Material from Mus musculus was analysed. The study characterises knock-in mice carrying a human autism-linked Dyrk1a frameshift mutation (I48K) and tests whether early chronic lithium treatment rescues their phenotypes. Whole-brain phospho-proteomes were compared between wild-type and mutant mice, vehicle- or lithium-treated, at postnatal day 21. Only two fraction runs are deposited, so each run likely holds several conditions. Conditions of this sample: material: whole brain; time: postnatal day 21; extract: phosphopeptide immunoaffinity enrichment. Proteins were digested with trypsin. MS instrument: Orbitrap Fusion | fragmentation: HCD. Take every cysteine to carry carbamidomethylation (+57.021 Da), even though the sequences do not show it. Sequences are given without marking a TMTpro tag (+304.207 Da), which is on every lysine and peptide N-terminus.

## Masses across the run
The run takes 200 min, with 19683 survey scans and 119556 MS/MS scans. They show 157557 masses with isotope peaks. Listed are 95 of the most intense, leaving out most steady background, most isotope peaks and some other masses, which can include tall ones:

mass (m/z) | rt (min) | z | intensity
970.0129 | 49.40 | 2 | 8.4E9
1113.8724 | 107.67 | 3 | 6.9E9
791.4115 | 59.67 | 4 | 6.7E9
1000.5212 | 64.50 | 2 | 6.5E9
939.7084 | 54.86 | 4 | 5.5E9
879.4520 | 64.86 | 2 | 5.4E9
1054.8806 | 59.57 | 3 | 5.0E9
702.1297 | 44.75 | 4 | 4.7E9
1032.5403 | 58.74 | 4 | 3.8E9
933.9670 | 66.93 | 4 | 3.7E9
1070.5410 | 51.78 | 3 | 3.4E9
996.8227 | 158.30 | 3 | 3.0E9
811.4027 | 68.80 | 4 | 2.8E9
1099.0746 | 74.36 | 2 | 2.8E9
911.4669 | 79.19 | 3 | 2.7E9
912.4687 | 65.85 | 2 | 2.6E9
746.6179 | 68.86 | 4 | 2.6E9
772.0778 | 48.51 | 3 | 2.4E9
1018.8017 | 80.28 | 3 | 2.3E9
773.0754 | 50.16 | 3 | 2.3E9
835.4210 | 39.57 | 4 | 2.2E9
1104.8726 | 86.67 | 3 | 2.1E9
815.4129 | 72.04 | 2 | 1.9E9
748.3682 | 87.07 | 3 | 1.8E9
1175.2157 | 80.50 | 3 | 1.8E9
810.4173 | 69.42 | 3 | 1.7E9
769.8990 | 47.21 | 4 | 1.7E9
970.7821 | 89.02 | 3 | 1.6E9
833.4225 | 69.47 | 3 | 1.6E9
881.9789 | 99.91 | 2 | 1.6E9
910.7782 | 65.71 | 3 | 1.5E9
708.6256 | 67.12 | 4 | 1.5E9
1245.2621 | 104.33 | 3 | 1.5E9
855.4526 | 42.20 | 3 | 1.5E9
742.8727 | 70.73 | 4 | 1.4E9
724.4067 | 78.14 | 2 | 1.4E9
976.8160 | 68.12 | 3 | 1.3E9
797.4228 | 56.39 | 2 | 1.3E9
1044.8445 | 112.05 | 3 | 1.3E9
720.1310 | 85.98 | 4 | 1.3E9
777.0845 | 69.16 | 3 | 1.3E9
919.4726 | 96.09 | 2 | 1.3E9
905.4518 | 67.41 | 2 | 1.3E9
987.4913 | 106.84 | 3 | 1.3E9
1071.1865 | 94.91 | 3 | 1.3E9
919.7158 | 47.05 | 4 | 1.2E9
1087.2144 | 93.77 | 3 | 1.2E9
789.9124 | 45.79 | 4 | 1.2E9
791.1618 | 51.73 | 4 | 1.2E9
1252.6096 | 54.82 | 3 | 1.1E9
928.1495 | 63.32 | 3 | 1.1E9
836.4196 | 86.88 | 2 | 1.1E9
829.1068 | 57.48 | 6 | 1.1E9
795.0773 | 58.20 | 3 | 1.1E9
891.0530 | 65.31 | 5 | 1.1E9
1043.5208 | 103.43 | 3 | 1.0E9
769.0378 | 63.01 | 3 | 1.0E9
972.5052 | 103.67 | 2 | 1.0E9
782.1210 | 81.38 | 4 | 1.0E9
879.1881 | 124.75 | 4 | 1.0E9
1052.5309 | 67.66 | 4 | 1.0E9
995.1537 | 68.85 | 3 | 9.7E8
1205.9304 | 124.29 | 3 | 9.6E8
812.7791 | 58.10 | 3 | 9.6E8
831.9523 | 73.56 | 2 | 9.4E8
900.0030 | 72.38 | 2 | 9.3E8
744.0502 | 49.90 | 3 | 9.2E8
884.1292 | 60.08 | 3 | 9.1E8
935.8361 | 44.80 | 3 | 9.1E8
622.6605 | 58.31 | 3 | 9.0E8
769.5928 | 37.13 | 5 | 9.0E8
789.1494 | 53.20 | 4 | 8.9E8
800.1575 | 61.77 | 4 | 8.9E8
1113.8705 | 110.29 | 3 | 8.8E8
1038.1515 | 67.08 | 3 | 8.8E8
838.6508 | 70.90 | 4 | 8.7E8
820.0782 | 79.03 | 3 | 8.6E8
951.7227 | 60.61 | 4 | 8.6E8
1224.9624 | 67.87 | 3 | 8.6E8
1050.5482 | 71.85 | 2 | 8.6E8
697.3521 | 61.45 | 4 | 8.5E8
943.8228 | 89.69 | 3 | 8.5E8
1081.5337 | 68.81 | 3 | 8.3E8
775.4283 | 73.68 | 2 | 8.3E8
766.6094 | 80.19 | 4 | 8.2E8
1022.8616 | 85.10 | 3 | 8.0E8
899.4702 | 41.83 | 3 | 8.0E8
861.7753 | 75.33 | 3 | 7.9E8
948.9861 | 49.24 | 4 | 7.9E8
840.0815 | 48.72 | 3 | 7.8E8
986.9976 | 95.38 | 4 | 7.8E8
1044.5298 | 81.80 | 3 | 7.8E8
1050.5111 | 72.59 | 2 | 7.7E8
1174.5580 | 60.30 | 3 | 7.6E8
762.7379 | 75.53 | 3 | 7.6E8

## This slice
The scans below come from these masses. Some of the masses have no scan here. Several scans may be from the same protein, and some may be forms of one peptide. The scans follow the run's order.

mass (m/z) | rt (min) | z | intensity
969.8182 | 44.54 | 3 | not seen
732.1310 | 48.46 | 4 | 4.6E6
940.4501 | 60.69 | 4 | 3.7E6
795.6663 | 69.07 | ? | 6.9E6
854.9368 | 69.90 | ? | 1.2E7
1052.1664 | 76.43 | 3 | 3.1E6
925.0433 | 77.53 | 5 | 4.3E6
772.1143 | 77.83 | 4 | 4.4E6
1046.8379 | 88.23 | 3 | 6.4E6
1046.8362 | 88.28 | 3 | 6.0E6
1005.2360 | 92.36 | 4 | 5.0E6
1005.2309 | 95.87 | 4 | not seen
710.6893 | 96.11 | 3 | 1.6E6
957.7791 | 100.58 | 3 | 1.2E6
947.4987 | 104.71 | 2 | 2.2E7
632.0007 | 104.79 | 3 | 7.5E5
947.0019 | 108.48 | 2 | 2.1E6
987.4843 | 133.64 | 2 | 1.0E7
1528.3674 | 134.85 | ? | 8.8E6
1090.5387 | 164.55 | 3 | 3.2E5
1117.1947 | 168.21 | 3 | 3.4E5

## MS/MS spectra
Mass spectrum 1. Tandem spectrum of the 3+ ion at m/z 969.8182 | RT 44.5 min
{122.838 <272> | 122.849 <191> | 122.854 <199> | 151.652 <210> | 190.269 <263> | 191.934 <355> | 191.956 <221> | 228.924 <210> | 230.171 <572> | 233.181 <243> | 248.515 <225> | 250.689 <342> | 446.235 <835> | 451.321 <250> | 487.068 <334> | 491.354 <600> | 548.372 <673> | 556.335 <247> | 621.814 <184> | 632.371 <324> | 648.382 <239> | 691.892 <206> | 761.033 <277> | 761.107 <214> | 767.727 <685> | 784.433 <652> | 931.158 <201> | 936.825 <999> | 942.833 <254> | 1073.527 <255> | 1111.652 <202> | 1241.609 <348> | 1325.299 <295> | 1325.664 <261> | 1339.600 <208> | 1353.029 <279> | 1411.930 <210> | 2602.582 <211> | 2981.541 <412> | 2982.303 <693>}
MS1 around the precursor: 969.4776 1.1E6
What it could be:
1. KEASSPSSANPASETLQS[+79.9663]PSSR at M+1	more likely than not, 80%
2. KEASSPSSANPASET[+79.9663]LQSPSSR at M+1	less likely, 5%
3. none of these	less likely, 15%
These differ only in where the modification sits.
From: Synaptotagmin-6 (Syt6, Q9R0N8)
Explained peaks (top candidate): 446.235 (y4), 556.335 (b5(2+)), 648.382 (b7(2+)), 691.892 (b8(2+)), 784.433 (b10(2+)), 936.825 (precursor-98(3+)), 1073.527 (y10-98), 1111.652 (b5), 1241.609 (y12-98), 1339.600 (y12)

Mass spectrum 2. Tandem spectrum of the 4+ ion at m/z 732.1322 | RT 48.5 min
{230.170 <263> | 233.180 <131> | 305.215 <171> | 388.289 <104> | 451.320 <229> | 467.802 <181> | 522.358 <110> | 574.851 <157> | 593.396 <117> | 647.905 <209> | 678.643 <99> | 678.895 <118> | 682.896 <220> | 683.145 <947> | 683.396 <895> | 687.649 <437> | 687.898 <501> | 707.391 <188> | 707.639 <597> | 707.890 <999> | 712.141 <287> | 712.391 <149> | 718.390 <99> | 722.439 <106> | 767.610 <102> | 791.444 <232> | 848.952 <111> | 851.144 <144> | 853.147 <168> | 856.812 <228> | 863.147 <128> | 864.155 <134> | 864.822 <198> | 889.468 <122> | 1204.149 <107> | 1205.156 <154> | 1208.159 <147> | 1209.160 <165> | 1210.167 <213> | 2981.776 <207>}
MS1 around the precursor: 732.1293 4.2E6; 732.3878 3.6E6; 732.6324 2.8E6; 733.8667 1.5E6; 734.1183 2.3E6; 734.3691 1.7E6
What it could be:
1. QKS[+79.9663]VDGDDAKS[+79.9663]EAAK	almost certain, 99%
From: Synaptotagmin-6 (Syt6, Q9R0N8)
Explained peaks: 305.215 (tag ion), 451.320 (y1), 467.802 (b3-98(2+)), 522.358 (y2), 574.851 (b5-98(2+)), 593.396 (y3), 647.905 (y7-98(2+)), 687.649 (y13(3+)), 707.639 (precursor-98(4+)), 707.890 (precursor-98(4+) iso1), 718.390 (b8-98(2+)), 722.439 (y4), 848.952 (y11-98(2+))

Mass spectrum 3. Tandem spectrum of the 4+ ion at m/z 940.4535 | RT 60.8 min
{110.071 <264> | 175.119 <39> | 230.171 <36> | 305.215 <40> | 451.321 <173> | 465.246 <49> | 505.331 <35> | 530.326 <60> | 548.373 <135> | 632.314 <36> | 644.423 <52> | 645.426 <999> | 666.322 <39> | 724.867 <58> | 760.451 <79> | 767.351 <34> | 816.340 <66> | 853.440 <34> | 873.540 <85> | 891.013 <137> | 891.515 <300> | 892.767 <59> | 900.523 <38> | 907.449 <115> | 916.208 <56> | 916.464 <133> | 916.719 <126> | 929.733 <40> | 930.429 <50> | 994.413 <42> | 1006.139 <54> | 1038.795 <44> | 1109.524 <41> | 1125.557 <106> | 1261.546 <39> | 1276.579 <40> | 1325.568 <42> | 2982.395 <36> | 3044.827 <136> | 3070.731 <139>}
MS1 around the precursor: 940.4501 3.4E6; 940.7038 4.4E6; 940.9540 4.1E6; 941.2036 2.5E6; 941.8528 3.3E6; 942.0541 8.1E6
What it could be:
1. SISCTSGQHS[+79.9663]SDTSSVGTQTEQHVLDPPK	more likely than not, 80%
2. SISCTSGQHSS[+79.9663]DTSSVGTQTEQHVLDPPK	less likely, 5%
3. none of these	less likely, 15%
These differ only in where the modification sits.
From: Major intrinsically disordered Notch2-binding receptor 1 (Minar1, Q8K3V7)
Explained peaks (top candidate): 110.071 (immonium H), 305.215 (tag ion), 451.321 (y1), 465.246 (internal HVLD), 505.331 (b2), 548.373 (y2), 645.426 (y3), 666.322 (b10-98(2+)), 760.451 (y4), 767.351 (b12-98(2+)), 816.340 (b12(2+)), 853.440 (b5), 873.540 (y5), 929.733 (b23(3+)), 1038.795 (b26(3+)), 1125.557 (b8), 1261.546 (b21(2+)), 1276.579 (b22-98(2+)), 1325.568 (b22(2+))

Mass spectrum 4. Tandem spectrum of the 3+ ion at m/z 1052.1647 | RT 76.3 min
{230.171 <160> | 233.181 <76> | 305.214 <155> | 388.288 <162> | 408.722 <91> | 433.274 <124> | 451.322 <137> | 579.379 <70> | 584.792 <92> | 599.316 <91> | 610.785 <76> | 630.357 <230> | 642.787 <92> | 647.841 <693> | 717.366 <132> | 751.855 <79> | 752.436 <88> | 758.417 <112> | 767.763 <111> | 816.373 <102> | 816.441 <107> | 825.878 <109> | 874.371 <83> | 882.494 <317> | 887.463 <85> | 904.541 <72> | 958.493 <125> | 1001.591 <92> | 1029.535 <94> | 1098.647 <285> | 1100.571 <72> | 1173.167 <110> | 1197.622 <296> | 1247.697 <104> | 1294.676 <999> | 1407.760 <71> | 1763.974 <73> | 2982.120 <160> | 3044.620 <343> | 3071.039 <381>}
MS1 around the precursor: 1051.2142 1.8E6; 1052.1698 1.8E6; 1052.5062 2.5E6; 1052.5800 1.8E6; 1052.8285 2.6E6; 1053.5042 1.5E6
What it could be:
1. QM[+15.9949]HVS[+79.9663]SVDYGNELPPAAAEQPTSIGR	about even, 50%
2. QM[+15.9949]HVSS[+79.9663]VDYGNELPPAAAEQPTSIGR	about even, 40%
3. QM[+15.9949]HVSSVDY[+79.9663]GNELPPAAAEQPTSIGR	less likely, 5%
These differ only in where the modification sits.
From: Synaptotagmin-6 (Syt6, Q9R0N8)
Explained peaks (top candidate): 305.214 (tag ion), 408.722 (b4(2+)), 433.274 (b1), 599.316 (y12(2+)), 630.357 (y6), 642.787 (b8(2+)), 647.841 (y13(2+)), 717.366 (b3), 752.436 (b4-64), 758.417 (y7), 816.441 (b4), 874.371 (b12(2+)), 887.463 (y8), 958.493 (y9), 1029.535 (y10), 1100.571 (y11), 1197.622 (y12), 1294.676 (y13), 1407.760 (y14)

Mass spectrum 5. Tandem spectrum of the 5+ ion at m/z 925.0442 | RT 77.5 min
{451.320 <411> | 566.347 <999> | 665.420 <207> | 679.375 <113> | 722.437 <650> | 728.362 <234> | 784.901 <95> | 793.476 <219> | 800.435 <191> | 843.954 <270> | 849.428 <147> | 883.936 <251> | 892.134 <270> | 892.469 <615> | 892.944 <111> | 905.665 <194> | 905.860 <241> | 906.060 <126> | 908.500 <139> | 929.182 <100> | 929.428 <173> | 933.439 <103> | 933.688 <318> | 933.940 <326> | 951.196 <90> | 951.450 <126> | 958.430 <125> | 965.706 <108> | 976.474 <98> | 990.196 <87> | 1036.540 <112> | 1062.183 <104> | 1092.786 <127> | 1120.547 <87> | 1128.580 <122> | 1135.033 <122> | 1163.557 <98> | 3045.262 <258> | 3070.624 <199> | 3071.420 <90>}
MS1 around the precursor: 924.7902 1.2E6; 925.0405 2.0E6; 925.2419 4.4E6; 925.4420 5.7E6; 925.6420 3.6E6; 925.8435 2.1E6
What it could be:
1. SASSDRIPS[+79.9663]GILESPASEANPEGHNHWASSEQDAGVDK	less likely, 35%
2. SASS[+79.9663]DRIPSGILESPASEANPEGHNHWASSEQDAGVDK	less likely, 20%
3. SAS[+79.9663]SDRIPSGILESPASEANPEGHNHWASSEQDAGVDK	less likely, 20%
4. S[+79.9663]ASSDRIPSGILESPASEANPEGHNHWASSEQDAGVDK	less likely, 15%
These differ only in where the modification sits.
From: GTPase-activating Rap/Ran-GAP domain-like protein 3 (Garnl3, Q3V0G7)
Explained peaks (top candidate): 451.320 (y1), 566.347 (y2), 665.420 (y3), 679.375 (b11-98(2+)), 722.437 (y4), 728.362 (b11(2+)), 784.901 (b12(2+)), 793.476 (y5), 800.435 (b13-98(2+)), 843.954 (b14-98(2+)), 849.428 (b13(2+)), 883.936 (b14-18(2+)), 892.469 (b15-98(2+)), 892.944 (b14(2+)), 908.500 (y6), 1120.547 (b19(2+)), 1128.580 (b20-98(2+))

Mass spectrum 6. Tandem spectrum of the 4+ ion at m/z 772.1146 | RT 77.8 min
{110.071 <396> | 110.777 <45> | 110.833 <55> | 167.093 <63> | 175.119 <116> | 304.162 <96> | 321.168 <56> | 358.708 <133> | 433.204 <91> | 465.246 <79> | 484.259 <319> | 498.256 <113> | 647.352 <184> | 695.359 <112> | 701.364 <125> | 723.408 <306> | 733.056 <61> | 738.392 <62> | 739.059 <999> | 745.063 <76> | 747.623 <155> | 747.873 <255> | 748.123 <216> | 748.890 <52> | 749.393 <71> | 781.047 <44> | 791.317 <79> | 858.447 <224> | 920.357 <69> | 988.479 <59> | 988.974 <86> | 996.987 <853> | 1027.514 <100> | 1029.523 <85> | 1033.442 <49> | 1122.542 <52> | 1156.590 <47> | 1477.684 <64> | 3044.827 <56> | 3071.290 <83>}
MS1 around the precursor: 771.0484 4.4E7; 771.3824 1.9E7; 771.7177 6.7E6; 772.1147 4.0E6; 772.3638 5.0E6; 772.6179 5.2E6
What it could be:
1. CLS[+79.9663]PGGHPVYRPAYLLENEDEER	almost certain, 99%
From: FAD synthase (Flad1, Q8R123)
Explained peaks: 110.071 (immonium H), 175.119 (y1), 304.162 (y2), 433.204 (y3), 465.246 (b1), 498.256 (b7-98(2+)), 647.352 (b3-98), 747.623 (precursor-98(4+)), 747.873 (precursor-98(4+) iso1), 748.123 (precursor-98(4+) iso2), 781.047 (y20(3+)), 791.317 (y6), 858.447 (b6-98), 920.357 (y7), 988.479 (y16-17(2+)), 988.974 (y16-17(2+) iso1), 996.987 (y16(2+)), 1033.442 (y8), 1122.542 (y19(2+)), 1477.684 (y12)

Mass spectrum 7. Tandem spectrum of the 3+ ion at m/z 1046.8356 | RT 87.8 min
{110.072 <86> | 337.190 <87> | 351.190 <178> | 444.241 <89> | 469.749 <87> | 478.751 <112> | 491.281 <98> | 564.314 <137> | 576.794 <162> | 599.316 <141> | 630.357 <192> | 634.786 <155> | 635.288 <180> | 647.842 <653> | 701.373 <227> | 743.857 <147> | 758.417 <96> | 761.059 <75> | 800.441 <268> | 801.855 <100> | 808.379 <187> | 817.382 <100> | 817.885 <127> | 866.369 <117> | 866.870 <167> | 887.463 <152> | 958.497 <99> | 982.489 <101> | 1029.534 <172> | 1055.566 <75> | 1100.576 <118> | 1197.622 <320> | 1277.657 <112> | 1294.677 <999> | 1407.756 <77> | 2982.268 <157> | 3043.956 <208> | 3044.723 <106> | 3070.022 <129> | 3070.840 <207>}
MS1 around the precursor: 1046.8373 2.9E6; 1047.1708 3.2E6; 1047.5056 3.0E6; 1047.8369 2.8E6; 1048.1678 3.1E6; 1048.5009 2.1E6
What it could be:
1. QMHVSS[+79.9663]VDYGNELPPAAAEQPTSIGR	about even, 55%
2. QMHVS[+79.9663]SVDYGNELPPAAAEQPTSIGR	about even, 45%
These differ only in where the modification sits.
From: Synaptotagmin-6 (Syt6, Q9R0N8)
Explained peaks (top candidate): 110.072 (immonium H), 337.190 (internal PPAA), 351.190 (b3(2+)), 444.241 (b5(2+)), 478.751 (b6-98(2+)), 564.314 (b2), 599.316 (y12(2+)), 630.357 (y6), 634.786 (b8(2+)), 635.288 (b8(2+) iso1), 647.842 (y13(2+)), 701.373 (b3), 758.417 (y7), 800.441 (b4), 801.855 (b11(2+)), 817.382 (b12-98(2+)), 817.885 (b12-98(2+) iso1), 866.369 (b12(2+)), 866.870 (b12(2+) iso1), 958.497 (y9), 1029.534 (y10), 1055.566 (b7-98), 1100.576 (y11), 1197.622 (y12), 1277.657 (y13-17), 1294.677 (y13), 1407.756 (y14)

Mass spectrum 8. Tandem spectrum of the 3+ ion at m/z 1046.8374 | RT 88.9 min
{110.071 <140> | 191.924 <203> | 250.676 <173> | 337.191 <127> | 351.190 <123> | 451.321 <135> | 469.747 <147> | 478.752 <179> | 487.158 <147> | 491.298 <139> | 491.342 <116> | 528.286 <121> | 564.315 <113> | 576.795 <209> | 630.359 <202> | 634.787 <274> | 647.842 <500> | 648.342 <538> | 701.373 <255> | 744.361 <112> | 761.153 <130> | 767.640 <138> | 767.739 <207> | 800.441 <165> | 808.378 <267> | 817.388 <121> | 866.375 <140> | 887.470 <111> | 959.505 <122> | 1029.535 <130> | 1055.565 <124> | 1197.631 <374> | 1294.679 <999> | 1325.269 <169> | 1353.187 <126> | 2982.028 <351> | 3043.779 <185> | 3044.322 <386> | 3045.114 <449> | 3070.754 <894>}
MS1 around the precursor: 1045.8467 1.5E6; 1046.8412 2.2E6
What it could be:
1. QMHVS[+79.9663]SVDYGNELPPAAAEQPTSIGR	about even, 50%
2. QMHVSS[+79.9663]VDYGNELPPAAAEQPTSIGR	about even, 40%
These differ only in where the modification sits.
From: Synaptotagmin-6 (Syt6, Q9R0N8)
Explained peaks (top candidate): 110.071 (immonium H), 337.191 (internal PPAA), 351.190 (b3(2+)), 478.752 (b6-98(2+)), 528.286 (b7-98(2+)), 564.315 (b2), 630.359 (y6), 634.787 (b8(2+)), 647.842 (y13(2+)), 648.342 (y13(2+) iso1), 701.373 (b3), 800.441 (b4), 817.388 (b12-98(2+)), 866.375 (b12(2+)), 887.470 (y8), 1029.535 (y10), 1055.565 (b7-98), 1197.631 (y12), 1294.679 (y13)

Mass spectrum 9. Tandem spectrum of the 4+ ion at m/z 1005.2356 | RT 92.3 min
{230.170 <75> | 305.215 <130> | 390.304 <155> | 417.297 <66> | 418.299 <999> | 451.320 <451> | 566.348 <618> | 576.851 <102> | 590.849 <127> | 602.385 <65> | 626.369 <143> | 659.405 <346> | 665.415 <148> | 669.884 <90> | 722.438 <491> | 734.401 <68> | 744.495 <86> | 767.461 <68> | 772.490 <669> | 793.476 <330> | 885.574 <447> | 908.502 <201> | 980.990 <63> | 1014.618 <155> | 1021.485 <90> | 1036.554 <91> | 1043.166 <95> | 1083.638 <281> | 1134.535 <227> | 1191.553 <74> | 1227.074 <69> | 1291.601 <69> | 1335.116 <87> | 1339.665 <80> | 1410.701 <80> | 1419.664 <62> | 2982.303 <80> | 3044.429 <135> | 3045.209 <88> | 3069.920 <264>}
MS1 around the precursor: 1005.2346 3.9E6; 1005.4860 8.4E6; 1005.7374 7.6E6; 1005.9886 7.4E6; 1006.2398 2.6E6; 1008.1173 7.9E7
What it could be:
1. IPSGILES[+79.9663]PASEANPEGHNHWASSEQDAGVDK	almost certain, 99%
From: GTPase-activating Rap/Ran-GAP domain-like protein 3 (Garnl3, Q3V0G7)
Explained peaks: 305.215 (tag ion), 390.304 (a1), 418.299 (b1), 451.320 (y1), 566.348 (y2), 602.385 (b3), 659.405 (b4), 665.415 (y3), 722.438 (y4), 744.495 (a5), 772.490 (b5), 793.476 (y5), 885.574 (b6), 908.502 (y6), 1014.618 (b7), 1021.485 (y16(2+)), 1036.554 (y7), 1083.638 (b8-98), 1134.535 (y18(2+)), 1191.553 (y19(2+)), 1227.074 (y20(2+)), 1291.601 (y21(2+)), 1335.116 (y22(2+)), 1339.665 (y10), 1410.701 (y11)

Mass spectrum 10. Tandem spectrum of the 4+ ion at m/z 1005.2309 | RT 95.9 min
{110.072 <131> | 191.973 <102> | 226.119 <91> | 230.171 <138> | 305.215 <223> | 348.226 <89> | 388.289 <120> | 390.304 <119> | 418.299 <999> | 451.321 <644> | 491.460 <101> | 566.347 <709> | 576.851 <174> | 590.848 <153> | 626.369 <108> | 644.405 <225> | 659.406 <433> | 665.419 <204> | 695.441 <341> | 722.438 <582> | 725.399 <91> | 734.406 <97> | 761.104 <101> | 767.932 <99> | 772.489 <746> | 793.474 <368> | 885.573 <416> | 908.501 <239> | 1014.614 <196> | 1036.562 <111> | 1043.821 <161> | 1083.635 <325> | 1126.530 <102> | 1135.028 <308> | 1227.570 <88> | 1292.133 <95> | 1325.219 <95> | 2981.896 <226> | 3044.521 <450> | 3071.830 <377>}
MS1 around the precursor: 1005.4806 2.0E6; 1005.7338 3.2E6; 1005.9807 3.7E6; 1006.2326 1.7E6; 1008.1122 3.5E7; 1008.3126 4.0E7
Same precursor as scan 9, but 4 min later. Shared peaks include scan 9's b7, y1, y2, y3, y4, y5, y6 and y7.
What it could be:
1. IPSGILES[+79.9663]PASEANPEGHNHWASSEQDAGVDK	highly likely, 90%
From: GTPase-activating Rap/Ran-GAP domain-like protein 3 (Garnl3, Q3V0G7)
Explained peaks: 110.072 (immonium H), 305.215 (tag ion), 390.304 (a1), 418.299 (b1), 451.321 (y1), 566.347 (y2), 659.406 (b4), 665.419 (y3), 722.438 (y4), 772.489 (b5), 793.474 (y5), 885.573 (b6), 908.501 (y6), 1014.614 (b7), 1036.562 (y7), 1083.635 (b8-98)

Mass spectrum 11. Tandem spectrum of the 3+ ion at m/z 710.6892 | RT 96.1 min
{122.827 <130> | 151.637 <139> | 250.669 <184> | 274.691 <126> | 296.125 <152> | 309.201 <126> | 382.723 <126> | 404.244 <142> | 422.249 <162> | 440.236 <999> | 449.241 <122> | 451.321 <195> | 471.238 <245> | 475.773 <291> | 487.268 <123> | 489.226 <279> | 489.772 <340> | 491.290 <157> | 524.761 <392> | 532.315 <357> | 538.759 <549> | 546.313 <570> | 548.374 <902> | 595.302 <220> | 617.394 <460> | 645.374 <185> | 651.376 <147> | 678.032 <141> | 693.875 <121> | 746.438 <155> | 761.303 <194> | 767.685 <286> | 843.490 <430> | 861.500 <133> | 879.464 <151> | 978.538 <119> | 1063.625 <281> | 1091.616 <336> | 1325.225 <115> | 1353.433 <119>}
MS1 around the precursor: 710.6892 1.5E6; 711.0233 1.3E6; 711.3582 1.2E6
What it could be:
1. RSFS[+79.9663]DVLPES[+79.9663]PK	more likely than not, 80%
2. RS[+79.9663]FSDVLPES[+79.9663]PK	less likely, 20%
These differ only in where the modification sits.
From: GTPase-activating Rap/Ran-GAP domain-like protein 3 (Garnl3, Q3V0G7)
Explained peaks (top candidate): 274.691 (y2(2+)), 309.201 (y3-98(2+)), 382.723 (b4-98(2+)), 422.249 (y5-98(2+)), 440.236 (b5-98(2+)), 451.321 (y1), 471.238 (y5(2+)), 489.226 (b5(2+)), 489.772 (b6-98(2+)), 538.759 (b6(2+)), 546.313 (b7-98(2+)), 548.374 (y2), 595.302 (b7(2+)), 617.394 (y3-98), 678.032 (precursor-98(3+)), 746.438 (y4-98), 843.490 (y5-98), 879.464 (b5-98), 978.538 (b6-98), 1091.616 (b7-98)

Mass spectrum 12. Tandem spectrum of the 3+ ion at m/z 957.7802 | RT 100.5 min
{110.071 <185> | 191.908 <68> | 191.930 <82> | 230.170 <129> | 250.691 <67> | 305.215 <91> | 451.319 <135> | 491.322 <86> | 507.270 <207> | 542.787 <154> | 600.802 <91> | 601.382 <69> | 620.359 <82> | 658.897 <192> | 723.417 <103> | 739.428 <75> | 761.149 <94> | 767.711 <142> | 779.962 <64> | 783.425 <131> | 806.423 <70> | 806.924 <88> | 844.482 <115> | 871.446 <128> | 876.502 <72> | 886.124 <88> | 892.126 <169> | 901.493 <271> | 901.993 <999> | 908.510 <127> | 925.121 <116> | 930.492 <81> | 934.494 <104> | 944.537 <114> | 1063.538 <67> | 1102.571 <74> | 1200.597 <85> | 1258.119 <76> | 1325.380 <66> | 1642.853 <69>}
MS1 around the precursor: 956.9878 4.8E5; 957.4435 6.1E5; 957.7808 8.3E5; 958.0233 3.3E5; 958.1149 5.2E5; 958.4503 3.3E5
What it could be:
1. SDIYFTAATTVHEGS[+79.9663]S[+79.9663]GGSSK at M+1	about even, 60%
2. none of these	about even, 40%
From: GTPase-activating Rap/Ran-GAP domain-like protein 3 (Garnl3, Q3V0G7), if the peptide is right
Explained peaks: 110.071 (immonium H), 305.215 (tag ion), 451.319 (y1), 507.270 (b2), 620.359 (b3), 739.428 (y5), 783.425 (b4), 806.423 (b12(2+)), 806.924 (b12(2+) iso1), 930.492 (b5), 1102.571 (b7)

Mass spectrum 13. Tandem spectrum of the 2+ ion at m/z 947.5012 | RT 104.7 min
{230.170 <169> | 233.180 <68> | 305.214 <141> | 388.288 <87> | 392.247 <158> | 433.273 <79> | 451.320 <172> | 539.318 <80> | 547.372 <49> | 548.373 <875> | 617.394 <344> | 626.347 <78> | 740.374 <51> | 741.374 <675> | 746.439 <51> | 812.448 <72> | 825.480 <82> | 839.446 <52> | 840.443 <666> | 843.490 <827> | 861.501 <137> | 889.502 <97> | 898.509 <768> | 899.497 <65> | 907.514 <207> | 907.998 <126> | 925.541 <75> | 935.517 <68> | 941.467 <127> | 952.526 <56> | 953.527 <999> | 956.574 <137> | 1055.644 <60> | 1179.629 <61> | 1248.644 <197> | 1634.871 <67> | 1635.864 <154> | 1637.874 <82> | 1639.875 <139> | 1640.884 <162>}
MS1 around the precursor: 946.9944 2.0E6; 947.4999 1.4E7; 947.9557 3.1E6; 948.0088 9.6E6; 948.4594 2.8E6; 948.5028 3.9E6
What it could be:
1. SFSDVLPES[+79.9663]PK	almost certain, 99%
From: GTPase-activating Rap/Ran-GAP domain-like protein 3 (Garnl3, Q3V0G7)
Explained peaks: 305.214 (tag ion), 392.247 (b1), 451.320 (y1), 539.318 (b2), 548.373 (y2), 617.394 (y3-98), 626.347 (b3), 741.374 (b4), 746.439 (y4-98), 812.448 (a5), 840.443 (b5), 843.490 (y5-98), 898.509 (precursor-98(2+)), 935.517 (b6-18), 941.467 (y5), 953.527 (b6), 956.574 (y6-98), 1055.644 (y7-98), 1179.629 (b8), 1248.644 (b9-98)

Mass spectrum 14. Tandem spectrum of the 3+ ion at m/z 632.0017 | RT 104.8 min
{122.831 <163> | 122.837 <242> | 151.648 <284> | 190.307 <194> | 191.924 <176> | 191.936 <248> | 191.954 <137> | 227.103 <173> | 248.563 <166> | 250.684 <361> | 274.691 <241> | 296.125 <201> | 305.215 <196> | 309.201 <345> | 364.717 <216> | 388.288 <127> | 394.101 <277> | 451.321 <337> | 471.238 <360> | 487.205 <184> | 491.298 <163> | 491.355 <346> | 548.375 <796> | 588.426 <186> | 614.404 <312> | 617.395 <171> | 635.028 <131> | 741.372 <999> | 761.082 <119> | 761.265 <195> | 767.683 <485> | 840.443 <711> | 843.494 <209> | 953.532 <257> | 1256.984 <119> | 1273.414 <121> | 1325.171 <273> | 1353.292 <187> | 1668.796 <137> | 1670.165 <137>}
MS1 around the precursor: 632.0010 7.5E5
The same neutral mass as scan 13, in a different charge state and at about the same time. Recurring here: that scan's b4, b5, b6, y1 and y2.
What it could be:
1. SFSDVLPES[+79.9663]PK	almost certain, 99%
From: GTPase-activating Rap/Ran-GAP domain-like protein 3 (Garnl3, Q3V0G7)
Explained peaks: 227.103 (internal PE), 274.691 (y2(2+)), 305.215 (tag ion), 309.201 (y3-98(2+)), 394.101 (internal PES[+79.9663]), 451.321 (y1), 471.238 (y5(2+)), 548.375 (y2), 617.395 (y3-98), 741.372 (b4), 840.443 (b5), 843.494 (y5-98), 953.532 (b6)

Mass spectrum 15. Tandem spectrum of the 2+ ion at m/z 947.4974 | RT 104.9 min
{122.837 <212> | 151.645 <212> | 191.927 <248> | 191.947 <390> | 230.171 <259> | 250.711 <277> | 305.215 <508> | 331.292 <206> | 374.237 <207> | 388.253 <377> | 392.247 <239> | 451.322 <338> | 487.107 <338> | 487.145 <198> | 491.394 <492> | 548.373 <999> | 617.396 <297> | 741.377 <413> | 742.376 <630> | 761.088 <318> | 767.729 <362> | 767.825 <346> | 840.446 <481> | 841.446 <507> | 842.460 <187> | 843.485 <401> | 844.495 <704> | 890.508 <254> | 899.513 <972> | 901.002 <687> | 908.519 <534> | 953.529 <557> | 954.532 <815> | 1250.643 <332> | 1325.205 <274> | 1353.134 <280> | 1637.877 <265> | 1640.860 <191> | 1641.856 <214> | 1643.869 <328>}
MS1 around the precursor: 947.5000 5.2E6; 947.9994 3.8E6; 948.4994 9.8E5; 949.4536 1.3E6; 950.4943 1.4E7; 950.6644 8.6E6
Same neutral mass as scan 14, at another charge and at about the same time. The peaks in common include scan 14's b4, b5, b6, y1 and y2.
What it could be:
1. SFSDVLPES[+79.9663]PK	almost certain, 99%
From: GTPase-activating Rap/Ran-GAP domain-like protein 3 (Garnl3, Q3V0G7)
Explained peaks: 305.215 (tag ion), 392.247 (b1), 451.322 (y1), 548.373 (y2), 617.396 (y3-98), 741.377 (b4), 840.446 (b5), 841.446 (b5 iso1), 843.485 (y5-98), 953.529 (b6), 1250.643 (y8-18)

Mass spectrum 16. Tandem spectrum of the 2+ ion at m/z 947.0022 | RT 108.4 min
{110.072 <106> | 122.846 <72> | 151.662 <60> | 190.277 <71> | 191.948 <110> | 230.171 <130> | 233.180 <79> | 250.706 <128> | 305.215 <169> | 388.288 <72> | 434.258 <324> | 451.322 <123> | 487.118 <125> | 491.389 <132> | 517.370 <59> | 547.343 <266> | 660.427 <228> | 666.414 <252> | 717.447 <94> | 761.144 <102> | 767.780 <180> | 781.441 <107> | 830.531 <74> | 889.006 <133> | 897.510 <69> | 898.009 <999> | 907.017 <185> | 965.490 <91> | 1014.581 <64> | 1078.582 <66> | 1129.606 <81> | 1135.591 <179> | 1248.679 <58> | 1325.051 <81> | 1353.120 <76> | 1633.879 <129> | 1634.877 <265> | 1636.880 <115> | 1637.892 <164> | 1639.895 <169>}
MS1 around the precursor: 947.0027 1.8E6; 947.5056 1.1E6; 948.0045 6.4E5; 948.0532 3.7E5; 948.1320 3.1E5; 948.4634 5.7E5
What it could be:
1. ELLGLS[+79.9663]DDGGTK	almost certain, 99%
From: GTPase-activating Rap/Ran-GAP domain-like protein 3 (Garnl3, Q3V0G7)
Explained peaks: 305.215 (tag ion), 434.258 (b1), 451.322 (y1), 547.343 (b2), 660.427 (b3), 666.414 (y4), 717.447 (b4), 781.441 (y5), 830.531 (b5), 898.009 (precursor-98(2+)), 965.490 (y7-98), 1014.581 (b7-98), 1078.582 (y8-98), 1129.606 (b8-98), 1135.591 (y9-98), 1248.679 (y10-98)

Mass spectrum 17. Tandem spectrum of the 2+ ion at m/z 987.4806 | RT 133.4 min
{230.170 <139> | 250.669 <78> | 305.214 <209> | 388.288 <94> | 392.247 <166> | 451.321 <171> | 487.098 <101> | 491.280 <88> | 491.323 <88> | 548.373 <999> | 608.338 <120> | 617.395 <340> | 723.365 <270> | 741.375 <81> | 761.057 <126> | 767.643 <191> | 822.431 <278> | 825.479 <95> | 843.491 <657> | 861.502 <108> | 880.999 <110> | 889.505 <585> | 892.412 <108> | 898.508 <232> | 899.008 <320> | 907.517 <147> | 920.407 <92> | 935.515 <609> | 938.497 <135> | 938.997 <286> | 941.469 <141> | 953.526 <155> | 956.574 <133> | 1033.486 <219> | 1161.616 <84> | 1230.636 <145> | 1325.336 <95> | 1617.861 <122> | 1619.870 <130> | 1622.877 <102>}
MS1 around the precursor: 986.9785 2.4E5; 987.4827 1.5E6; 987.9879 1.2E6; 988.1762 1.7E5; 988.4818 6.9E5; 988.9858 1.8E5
Relative to scan 13, this peptide measures about 79.96 Da heavier. The peaks in common include that scan's b1, y1, y2 and y5. Shifted by that mass: scan 13's b5 to 920.407, b6 to 1033.486.
What it could be:
1. SFS[+79.9663]DVLPES[+79.9663]PK	almost certain, 98%
From: GTPase-activating Rap/Ran-GAP domain-like protein 3 (Garnl3, Q3V0G7)
Explained peaks: 305.214 (tag ion), 392.247 (b1), 451.321 (y1), 548.373 (y2), 608.338 (b3-98), 617.395 (y3-98), 723.365 (b4-98), 822.431 (b5-98), 843.491 (y5-98), 892.412 (a5), 920.407 (b5), 935.515 (b6-98), 938.497 (precursor-98(2+)), 938.997 (precursor-98(2+) iso1), 941.469 (y5), 956.574 (y6-98), 1033.486 (b6), 1161.616 (b8-98)

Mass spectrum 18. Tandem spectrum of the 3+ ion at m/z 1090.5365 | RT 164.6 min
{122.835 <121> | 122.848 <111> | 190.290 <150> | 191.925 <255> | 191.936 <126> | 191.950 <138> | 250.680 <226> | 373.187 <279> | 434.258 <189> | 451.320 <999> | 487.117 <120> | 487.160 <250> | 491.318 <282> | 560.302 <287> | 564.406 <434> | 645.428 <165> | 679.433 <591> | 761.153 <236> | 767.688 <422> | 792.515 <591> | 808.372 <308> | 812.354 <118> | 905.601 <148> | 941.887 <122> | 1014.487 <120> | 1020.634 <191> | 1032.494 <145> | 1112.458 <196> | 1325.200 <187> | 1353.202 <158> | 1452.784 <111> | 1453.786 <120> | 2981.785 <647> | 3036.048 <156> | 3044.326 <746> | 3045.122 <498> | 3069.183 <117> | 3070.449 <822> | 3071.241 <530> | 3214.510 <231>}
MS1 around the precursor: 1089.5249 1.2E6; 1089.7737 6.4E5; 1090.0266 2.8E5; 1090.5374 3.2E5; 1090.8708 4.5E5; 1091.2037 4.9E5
What it could be:
1. EGS[+79.9663]PGSGSSPFQLMASSEEDIIDLK	highly likely, 90%
From: GTPase-activating Rap/Ran-GAP domain-like protein 3 (Garnl3, Q3V0G7)
Explained peaks: 373.187 (internal PFQ), 434.258 (b1), 451.320 (y1), 560.302 (b3-98), 564.406 (y2), 679.433 (y3), 792.515 (y4), 812.354 (b5), 905.601 (y5), 1020.634 (y6), 1032.494 (b9-98), 1112.458 (b9-18), 1452.784 (y10), 1453.786 (y10 iso1)

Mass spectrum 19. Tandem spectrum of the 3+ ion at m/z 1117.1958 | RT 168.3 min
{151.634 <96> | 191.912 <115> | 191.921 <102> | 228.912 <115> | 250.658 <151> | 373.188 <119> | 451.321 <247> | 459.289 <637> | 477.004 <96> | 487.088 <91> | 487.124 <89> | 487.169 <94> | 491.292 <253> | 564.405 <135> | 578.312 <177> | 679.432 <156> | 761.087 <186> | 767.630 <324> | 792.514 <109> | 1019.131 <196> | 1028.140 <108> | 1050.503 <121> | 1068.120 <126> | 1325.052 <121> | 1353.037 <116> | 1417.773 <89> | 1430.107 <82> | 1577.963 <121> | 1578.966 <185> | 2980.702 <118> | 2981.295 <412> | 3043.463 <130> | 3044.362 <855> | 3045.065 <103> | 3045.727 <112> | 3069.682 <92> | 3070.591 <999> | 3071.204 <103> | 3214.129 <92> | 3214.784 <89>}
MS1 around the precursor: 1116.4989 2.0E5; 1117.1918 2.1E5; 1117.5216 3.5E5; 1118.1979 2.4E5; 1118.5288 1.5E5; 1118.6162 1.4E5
What it could be:
1. EGSPGSGSSPFQLMAS[+79.9663]S[+79.9663]EEDIIDLK	less likely, 25%
2. EGSPGS[+79.9663]GSS[+79.9663]PFQLMASSEEDIIDLK	less likely, 25%
3. EGSPGSGS[+79.9663]S[+79.9663]PFQLMASSEEDIIDLK	less likely, 10%
4. EGSPGSGSS[+79.9663]PFQLMASS[+79.9663]EEDIIDLK	less likely, 5%
5. none of these	less likely, 35%
These differ only in where the modification sits.
From: GTPase-activating Rap/Ran-GAP domain-like protein 3 (Garnl3, Q3V0G7), if the peptide is right
Explained peaks (top candidate): 451.321 (y1), 564.405 (y2), 578.312 (b3), 679.432 (y3), 792.514 (y4), 1050.503 (b9)

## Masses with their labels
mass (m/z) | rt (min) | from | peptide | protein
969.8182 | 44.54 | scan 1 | KEASSPSSANPASETLQS[+79.9663]PSSR at M+1 (site uncertain) | Syt6
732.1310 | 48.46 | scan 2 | QKS[+79.9663]VDGDDAKS[+79.9663]EAAK | Syt6
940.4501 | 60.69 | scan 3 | SISCTSGQHS[+79.9663]SDTSSVGTQTEQHVLDPPK (site uncertain) | Minar1
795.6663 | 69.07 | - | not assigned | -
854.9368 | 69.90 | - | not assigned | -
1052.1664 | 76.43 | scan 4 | QM[+15.9949]HVS[+79.9663]SVDYGNELPPAAAEQPTSIGR (site uncertain) | Syt6
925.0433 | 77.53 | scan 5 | SASSDRIPS[+79.9663]GILESPASEANPEGHNHWASSEQDAGVDK (site uncertain) | Garnl3
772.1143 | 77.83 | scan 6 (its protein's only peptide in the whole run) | CLS[+79.9663]PGGHPVYRPAYLLENEDEER | Flad1 (rests on one peptide)
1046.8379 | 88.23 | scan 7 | QMHVSS[+79.9663]VDYGNELPPAAAEQPTSIGR (site uncertain) | Syt6
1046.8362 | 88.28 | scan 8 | QMHVS[+79.9663]SVDYGNELPPAAAEQPTSIGR (site uncertain) | Syt6
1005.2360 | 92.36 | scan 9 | IPSGILES[+79.9663]PASEANPEGHNHWASSEQDAGVDK | Garnl3
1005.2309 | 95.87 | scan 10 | IPSGILES[+79.9663]PASEANPEGHNHWASSEQDAGVDK | Garnl3
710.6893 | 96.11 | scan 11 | RSFS[+79.9663]DVLPES[+79.9663]PK (site uncertain) | Garnl3
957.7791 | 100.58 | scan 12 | SDIYFTAATTVHEGS[+79.9663]S[+79.9663]GGSSK at M+1 (uncertain) | Garnl3, if the peptide is right
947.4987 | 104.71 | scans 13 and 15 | SFSDVLPES[+79.9663]PK | Garnl3
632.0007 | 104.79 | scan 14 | SFSDVLPES[+79.9663]PK | Garnl3
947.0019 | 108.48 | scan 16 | ELLGLS[+79.9663]DDGGTK | Garnl3
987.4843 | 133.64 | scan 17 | SFS[+79.9663]DVLPES[+79.9663]PK | Garnl3
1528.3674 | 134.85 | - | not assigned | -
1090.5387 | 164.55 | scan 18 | EGS[+79.9663]PGSGSSPFQLMASSEEDIIDLK | Garnl3
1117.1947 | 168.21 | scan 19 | EGSPGSGSSPFQLMAS[+79.9663]S[+79.9663]EEDIIDLK (only a guess) | Garnl3, if the peptide is right

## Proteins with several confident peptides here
- Scans 1, 2, 4, 7 and 8: 3 peptides of Synaptotagmin-6 (Syt6, Q9R0N8). These scans cover residues 91-112, 182-207 and 215-229 of its 511 residues.
- Scans 5, 9, 10, 11, 13, 14, 15, 16, 17 and 18: 6 peptides of GTPase-activating Rap/Ran-GAP domain-like protein 3 (Garnl3, Q3V0G7). These scans cover residues 446-457, 936-947 and 976-1038 of its 1038 residues. Scans 12 and 19 may belong here too.